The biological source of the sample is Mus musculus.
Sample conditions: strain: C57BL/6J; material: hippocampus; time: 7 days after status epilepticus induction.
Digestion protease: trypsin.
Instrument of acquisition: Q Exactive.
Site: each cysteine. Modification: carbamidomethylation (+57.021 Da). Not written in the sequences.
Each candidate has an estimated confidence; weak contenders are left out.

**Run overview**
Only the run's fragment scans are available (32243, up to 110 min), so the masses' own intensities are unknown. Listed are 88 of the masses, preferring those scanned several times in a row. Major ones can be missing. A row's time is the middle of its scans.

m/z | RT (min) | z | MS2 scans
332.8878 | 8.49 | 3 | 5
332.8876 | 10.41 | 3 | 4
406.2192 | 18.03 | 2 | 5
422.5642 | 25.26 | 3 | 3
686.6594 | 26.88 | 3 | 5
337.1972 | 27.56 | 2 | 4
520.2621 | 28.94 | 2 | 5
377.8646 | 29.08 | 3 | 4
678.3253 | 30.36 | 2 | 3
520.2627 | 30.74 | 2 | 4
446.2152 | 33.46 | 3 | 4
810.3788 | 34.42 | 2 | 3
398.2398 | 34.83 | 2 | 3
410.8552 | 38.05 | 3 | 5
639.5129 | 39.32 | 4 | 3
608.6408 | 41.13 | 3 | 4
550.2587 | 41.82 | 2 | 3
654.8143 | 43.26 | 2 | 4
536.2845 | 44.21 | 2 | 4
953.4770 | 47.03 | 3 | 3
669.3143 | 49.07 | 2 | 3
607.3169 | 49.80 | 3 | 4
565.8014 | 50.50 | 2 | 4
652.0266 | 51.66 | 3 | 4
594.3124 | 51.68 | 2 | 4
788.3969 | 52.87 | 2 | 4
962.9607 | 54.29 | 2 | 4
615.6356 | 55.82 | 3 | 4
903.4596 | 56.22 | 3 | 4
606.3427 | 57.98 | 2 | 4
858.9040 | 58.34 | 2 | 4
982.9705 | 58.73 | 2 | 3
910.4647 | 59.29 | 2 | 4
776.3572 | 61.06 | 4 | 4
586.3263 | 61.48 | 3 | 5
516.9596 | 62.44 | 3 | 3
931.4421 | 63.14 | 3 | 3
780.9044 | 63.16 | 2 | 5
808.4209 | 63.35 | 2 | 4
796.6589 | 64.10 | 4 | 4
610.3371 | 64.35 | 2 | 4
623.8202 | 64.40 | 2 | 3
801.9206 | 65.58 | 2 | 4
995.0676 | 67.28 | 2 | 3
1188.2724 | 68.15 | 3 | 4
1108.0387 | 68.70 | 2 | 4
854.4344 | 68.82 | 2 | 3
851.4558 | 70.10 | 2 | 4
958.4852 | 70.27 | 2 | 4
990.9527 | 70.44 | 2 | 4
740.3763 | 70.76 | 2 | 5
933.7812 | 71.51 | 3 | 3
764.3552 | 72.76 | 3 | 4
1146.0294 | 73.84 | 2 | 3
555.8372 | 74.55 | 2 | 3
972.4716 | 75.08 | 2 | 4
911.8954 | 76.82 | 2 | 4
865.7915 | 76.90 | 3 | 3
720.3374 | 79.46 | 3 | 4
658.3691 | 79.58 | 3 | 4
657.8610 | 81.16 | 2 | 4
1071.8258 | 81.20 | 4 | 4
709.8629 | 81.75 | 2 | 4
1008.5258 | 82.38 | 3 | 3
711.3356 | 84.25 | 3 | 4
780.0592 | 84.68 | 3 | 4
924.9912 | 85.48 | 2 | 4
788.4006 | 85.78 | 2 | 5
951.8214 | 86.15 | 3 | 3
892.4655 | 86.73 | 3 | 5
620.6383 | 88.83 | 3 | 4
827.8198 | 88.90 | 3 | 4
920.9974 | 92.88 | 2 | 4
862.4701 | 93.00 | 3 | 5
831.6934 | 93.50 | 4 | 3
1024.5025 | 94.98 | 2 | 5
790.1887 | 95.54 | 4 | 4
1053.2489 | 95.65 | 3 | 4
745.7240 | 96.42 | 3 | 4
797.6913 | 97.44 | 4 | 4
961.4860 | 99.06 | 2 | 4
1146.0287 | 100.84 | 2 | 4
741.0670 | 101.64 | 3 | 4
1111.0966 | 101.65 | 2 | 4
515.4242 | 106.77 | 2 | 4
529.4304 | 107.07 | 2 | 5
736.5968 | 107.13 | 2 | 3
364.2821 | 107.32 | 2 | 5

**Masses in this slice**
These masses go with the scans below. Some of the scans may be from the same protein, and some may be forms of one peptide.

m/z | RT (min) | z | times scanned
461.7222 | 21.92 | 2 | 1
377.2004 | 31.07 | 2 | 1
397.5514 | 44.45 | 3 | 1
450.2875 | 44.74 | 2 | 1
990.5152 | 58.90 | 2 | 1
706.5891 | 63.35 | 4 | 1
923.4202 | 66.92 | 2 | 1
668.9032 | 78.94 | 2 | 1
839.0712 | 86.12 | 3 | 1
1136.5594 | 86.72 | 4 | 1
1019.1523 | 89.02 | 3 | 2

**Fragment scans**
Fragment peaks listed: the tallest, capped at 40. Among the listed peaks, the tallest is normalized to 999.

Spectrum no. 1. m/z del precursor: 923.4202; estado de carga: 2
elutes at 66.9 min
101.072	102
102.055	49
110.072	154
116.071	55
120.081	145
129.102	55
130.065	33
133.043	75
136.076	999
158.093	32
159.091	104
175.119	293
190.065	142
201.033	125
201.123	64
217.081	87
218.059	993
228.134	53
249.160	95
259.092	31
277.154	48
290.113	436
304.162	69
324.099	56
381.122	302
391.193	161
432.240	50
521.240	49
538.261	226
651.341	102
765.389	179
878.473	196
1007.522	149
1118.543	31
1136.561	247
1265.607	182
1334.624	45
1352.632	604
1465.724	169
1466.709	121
What it could be:
1. GCYLSEEELNIFSER (0.99)
Source protein: Guanine deaminase (Gda, Q9R111)
Peak identities:
102.055 immonium E
120.081 immonium F
133.043 immonium C(cam)
136.076 immonium Y
158.093 y1-NH3
175.119 y1
190.065 a2
201.123 int. LS
217.081 int. SE
218.059 b2
228.134 int. LN
249.160 int. YL-CO
259.092 int. EE
277.154 int. YL
304.162 y2
324.099 int. CY
381.122 b3
391.193 y3
521.240 y4-NH3
538.261 y4
651.341 y5
765.389 y6
878.473 y7
1007.522 y8
1118.543 y9-H2O
1136.561 y9
1265.607 y10
1334.624 y11-H2O
1352.632 y11
1465.724 y12

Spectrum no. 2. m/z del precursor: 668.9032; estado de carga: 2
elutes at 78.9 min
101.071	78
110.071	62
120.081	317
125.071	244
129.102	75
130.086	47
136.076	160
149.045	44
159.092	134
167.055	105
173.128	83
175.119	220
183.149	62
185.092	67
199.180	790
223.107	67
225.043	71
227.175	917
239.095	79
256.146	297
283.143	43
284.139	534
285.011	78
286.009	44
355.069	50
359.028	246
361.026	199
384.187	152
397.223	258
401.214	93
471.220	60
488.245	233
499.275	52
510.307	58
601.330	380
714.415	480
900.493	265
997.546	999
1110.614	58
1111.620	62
What it could be:
1. ILIPWLLSPER (0.99)
Source protein: Atlastin-1 (Atl1, Q8BH66)
Peak identities:
159.092 immonium W
175.119 y1
185.092 int. SP
199.180 a2
227.175 b2
256.146 int. PW-CO
284.139 int. PW
384.187 y3-NH3
397.223 int. IPW
401.214 y3
471.220 y4-NH3
488.245 y4
499.275 y8++
510.307 int. LIPW
601.330 y5
714.415 y6
900.493 y7
997.546 y8

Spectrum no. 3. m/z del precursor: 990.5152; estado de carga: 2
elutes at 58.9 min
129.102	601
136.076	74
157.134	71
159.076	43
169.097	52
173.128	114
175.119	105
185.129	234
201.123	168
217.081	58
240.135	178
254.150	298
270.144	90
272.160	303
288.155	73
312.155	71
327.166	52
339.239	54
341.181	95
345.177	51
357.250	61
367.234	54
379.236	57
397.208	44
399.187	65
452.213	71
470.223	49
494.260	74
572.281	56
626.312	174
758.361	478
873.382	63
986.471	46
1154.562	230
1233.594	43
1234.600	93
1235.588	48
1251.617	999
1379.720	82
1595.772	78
What it could be:
1. LASLSEKPPAIDWAYYR (0.99)
Source protein: ATP synthase peripheral stalk subunit d, mitochondrial (Atp5pd, Q9DCX2)
Peak identities:
136.076 immonium Y
157.134 a2
159.076 int. AS
169.097 int. PA
173.128 int. SL-CO
175.119 y1
185.129 b2
201.123 int. SL
217.081 int. SE
254.150 b3-H2O
270.144 int. SLS-H2O
272.160 b3
288.155 int. SLS
327.166 int. SEK-H2O
345.177 int. SEK
367.234 b4-H2O
379.236 int. PPAI
397.208 int. PAID
494.260 int. PPAID
572.281 y4
626.312 y10++
758.361 y5
873.382 y6
986.471 y7
1154.562 y9
1233.594 y10-H2O
1251.617 y10
1379.720 y11
1595.772 y13

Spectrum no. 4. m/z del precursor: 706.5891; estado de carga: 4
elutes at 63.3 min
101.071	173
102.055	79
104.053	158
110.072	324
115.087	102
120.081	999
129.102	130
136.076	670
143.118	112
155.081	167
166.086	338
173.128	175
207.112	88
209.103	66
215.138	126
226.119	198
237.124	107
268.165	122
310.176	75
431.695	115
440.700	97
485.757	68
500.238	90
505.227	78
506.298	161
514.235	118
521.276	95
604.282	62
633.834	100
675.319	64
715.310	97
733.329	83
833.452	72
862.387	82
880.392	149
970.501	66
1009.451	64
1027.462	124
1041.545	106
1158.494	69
What it could be:
1. ELSHHEFFMPGLVDTHIHAPQYAF (0.90)
Source protein: Guanine deaminase (Gda, Q9R111)
Peak identities:
101.071 immonium Q
102.055 a1
104.053 immonium M
110.072 immonium H
120.081 immonium F
136.076 immonium Y
155.081 int. PG
166.086 y1
209.103 int. HA
215.138 a2
226.119 int. PQ
237.124 y2
268.165 int. PGL
431.695 b7-H2O++
440.700 b7++
505.227 b8-H2O++
514.235 b8++
604.282 b5
715.310 b6-H2O
733.329 b6
862.387 b7-H2O
880.392 b7
1009.451 b8-H2O
1027.462 b8
1158.494 b9

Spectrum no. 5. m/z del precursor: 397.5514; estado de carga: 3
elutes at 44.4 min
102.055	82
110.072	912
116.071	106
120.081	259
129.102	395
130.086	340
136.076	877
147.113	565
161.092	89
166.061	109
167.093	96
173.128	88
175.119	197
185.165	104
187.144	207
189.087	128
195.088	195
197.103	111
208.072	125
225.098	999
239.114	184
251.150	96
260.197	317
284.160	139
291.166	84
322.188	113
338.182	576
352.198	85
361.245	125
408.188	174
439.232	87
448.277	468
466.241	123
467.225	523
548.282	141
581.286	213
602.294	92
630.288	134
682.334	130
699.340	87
What it could be:
1. SHLEYLSTLK (0.99)
Source protein: Amino acid transporter heavy chain SLC3A2 (Slc3a2, P10852)
Peak identities:
102.055 immonium E
110.072 immonium H
129.102 y1-H2O
130.086 y1-NH3
136.076 immonium Y
147.113 y1
161.092 int. ST-CO
189.087 int. ST
197.103 a2
225.098 b2
251.150 int. HL
260.197 y2
338.182 b3
361.245 y3
439.232 a4
448.277 y4
467.225 b4
602.294 a5
630.288 b5

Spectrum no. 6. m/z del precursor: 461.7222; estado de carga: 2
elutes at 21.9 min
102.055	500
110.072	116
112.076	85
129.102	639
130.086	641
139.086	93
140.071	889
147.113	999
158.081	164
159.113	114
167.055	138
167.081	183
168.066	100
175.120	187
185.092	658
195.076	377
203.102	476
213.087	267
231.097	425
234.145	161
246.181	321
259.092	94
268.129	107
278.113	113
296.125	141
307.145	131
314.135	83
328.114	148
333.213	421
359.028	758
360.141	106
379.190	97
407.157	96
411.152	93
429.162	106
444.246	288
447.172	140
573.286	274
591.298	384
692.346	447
What it could be:
1. ETTEESVK (0.99)
Source protein: Guanine deaminase (Gda, Q9R111)
Peak identities:
102.055 a1
129.102 y1-H2O
130.086 y1-NH3
147.113 y1
203.102 a2
213.087 b2-H2O
231.097 b2
246.181 y2
259.092 int. EE
314.135 b3-H2O
333.213 y3
360.141 int. TEE
444.246 y4-H2O
447.172 int. TEES
573.286 y5-H2O
591.298 y5
692.346 y6

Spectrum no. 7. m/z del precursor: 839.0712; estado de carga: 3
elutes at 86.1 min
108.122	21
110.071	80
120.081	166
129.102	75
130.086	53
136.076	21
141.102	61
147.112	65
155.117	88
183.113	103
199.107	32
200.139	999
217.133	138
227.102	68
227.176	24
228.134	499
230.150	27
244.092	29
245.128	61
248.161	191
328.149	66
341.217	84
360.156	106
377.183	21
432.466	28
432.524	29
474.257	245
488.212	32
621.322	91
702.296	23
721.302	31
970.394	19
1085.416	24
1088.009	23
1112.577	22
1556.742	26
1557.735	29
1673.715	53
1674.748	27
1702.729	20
What it could be:
1. NIIPFDQMTIDDLNEIFPETK, carrying a sodium ion in place of a proton (+21.982 Da) at an undetermined site (0.40)
2. none of these (0.60)
Source protein: ATP synthase peripheral stalk subunit d, mitochondrial (Atp5pd, Q9DCX2), if the peptide is right
Peak identities:
120.081 immonium F
129.102 y1-H2O
130.086 y1-NH3
147.112 y1
199.107 int. PE-CO
200.139 a2
217.133 int. PF-CO
227.102 int. PE
227.176 int. II
228.134 b2
230.150 y2-H2O
244.092 int. DQ
245.128 int. PF
248.161 y2
328.149 int. PET
341.217 b3
360.156 int. PFD
474.257 y4
488.212 int. PFDQ
621.322 y5
1088.009 y18++
1556.742 y13
1557.735 y13 iso1

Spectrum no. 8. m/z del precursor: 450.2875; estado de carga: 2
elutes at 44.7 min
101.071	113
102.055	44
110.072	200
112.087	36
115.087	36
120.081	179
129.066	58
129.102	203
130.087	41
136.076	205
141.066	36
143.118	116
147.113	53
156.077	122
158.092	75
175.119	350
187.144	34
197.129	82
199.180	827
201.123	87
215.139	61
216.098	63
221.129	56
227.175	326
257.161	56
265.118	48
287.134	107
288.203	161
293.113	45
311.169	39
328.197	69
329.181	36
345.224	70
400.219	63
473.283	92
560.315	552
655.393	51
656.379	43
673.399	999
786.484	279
What it could be:
1. ILLSQAVR (0.99)
Source protein: Atlastin-1 (Atl1, Q8BH66) (or a close relative)
Peak identities:
101.071 immonium Q
112.087 immonium R-NH3
158.092 y1-NH3
175.119 y1
199.180 a2
201.123 int. LS
216.098 int. SQ
227.175 b2
257.161 y2-NH3
287.134 int. SQA
311.169 int. LSQ-H2O
328.197 y3-NH3
329.181 int. LSQ
345.224 y3
400.219 int. LSQA
473.283 y4
560.315 y5
655.393 y6-H2O
673.399 y6
786.484 y7

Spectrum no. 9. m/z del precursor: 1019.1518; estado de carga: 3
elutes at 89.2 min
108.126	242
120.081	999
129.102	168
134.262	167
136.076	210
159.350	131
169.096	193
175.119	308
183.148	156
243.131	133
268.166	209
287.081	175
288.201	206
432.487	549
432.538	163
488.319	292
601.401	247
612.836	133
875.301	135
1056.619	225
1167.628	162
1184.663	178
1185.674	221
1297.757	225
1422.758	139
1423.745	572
What it could be:
1. GCSYFYNYPAVCEFLQNNNLLSIIR (0.90)
Source protein: Serine/threonine-protein phosphatase 2B catalytic subunit beta isoform (Ppp3cb, P48453)
Peak identities:
120.081 immonium F
136.076 immonium Y
169.096 int. PA
175.119 y1
268.166 int. PAV
287.081 b3-H2O
288.201 y2
488.319 y4
601.401 y5
875.301 b7-NH3
1056.619 y9
1167.628 y10-NH3
1184.663 y10
1185.674 y10 iso1
1297.757 y11

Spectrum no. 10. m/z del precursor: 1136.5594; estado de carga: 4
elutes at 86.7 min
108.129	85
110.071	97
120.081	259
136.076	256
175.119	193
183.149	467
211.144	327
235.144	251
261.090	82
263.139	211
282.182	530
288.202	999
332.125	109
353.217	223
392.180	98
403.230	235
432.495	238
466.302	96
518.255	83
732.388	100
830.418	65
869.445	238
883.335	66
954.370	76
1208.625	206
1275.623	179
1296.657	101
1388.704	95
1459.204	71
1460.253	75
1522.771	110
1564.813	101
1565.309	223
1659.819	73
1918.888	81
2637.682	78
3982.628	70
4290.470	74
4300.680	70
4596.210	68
What it could be:
1. VYEACMEAFDSLPLAALLNQQFLCVHGGLSPEIHTLDDIR (0.90)
Source protein: Serine/threonine-protein phosphatase 2B catalytic subunit beta isoform (Ppp3cb, P48453)
Peak identities:
110.071 immonium H
120.081 immonium F
136.076 immonium Y
175.119 y1
183.149 int. LP-CO
211.144 int. LP
235.144 a2
261.090 int. ME
263.139 b2
282.182 int. PLA
288.202 y2
332.125 int. MEA
353.217 int. PLAA
392.180 b3
403.230 y3
466.302 int. PLAAL
518.255 y4
732.388 y6
830.418 y15++
869.445 y7
883.335 b7
954.370 b8
1208.625 y10
1522.771 y14

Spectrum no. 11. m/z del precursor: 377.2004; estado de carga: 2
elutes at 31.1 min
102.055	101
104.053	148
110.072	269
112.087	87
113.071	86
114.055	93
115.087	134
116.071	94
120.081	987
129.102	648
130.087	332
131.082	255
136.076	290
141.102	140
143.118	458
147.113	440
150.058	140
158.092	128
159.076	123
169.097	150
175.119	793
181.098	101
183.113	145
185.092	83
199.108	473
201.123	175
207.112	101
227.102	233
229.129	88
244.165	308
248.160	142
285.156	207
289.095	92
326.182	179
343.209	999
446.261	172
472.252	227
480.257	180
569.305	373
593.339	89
What it could be:
1. [Acetyl]-AAPEPAR (0.90)
Source protein: Serine/threonine-protein phosphatase 2B catalytic subunit beta isoform (Ppp3cb, P48453)
Peak identities:
102.055 immonium E
112.087 immonium R-NH3
114.055 b1
158.092 y1-NH3
175.119 y1
185.092 b2
229.129 y2-NH3
285.156 y5++
326.182 y3-NH3
343.209 y3
472.252 y4
569.305 y5

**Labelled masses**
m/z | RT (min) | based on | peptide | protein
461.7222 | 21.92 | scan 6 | ETTEESVK | Gda
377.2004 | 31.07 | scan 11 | [Acetyl]-AAPEPAR | Ppp3cb
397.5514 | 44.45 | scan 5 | SHLEYLSTLK | Slc3a2
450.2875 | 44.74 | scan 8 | ILLSQAVR | Atl1 (or a close relative)
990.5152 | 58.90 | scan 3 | LASLSEKPPAIDWAYYR | Atp5pd
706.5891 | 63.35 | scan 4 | ELSHHEFFMPGLVDTHIHAPQYAF | Gda
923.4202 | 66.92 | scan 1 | GCYLSEEELNIFSER | Gda
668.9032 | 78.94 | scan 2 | ILIPWLLSPER | Atl1
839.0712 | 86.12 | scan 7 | NIIPFDQMTIDDLNEIFPETK with a sodium ion in place of a proton (+21.982 Da); the site is not settled (only a guess) | Atp5pd, if the peptide is right
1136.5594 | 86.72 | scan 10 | VYEACMEAFDSLPLAALLNQQFLCVHGGLSPEIHTLDDIR | Ppp3cb
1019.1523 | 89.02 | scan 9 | GCSYFYNYPAVCEFLQNNNLLSIIR | Ppp3cb

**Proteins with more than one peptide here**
- Scans 1, 4 and 6: 3 peptides of Guanine deaminase (Gda, Q9R111). These scans cover residues 67-90, 182-189 and 280-294 of its 454 residues.
- Scans 2 and 8: 2 peptides of Atlastin-1 (Atl1, Q8BH66). These scans cover residues 56-63 and 299-309 of its 558 residues. 1 of the peptides could also come from a close relative.
- Scans 9, 10 and 11: 3 peptides of Serine/threonine-protein phosphatase 2B catalytic subunit beta isoform (Ppp3cb, P48453). These scans cover residues 2-8, 183-222 and 264-288 of its 525 residues.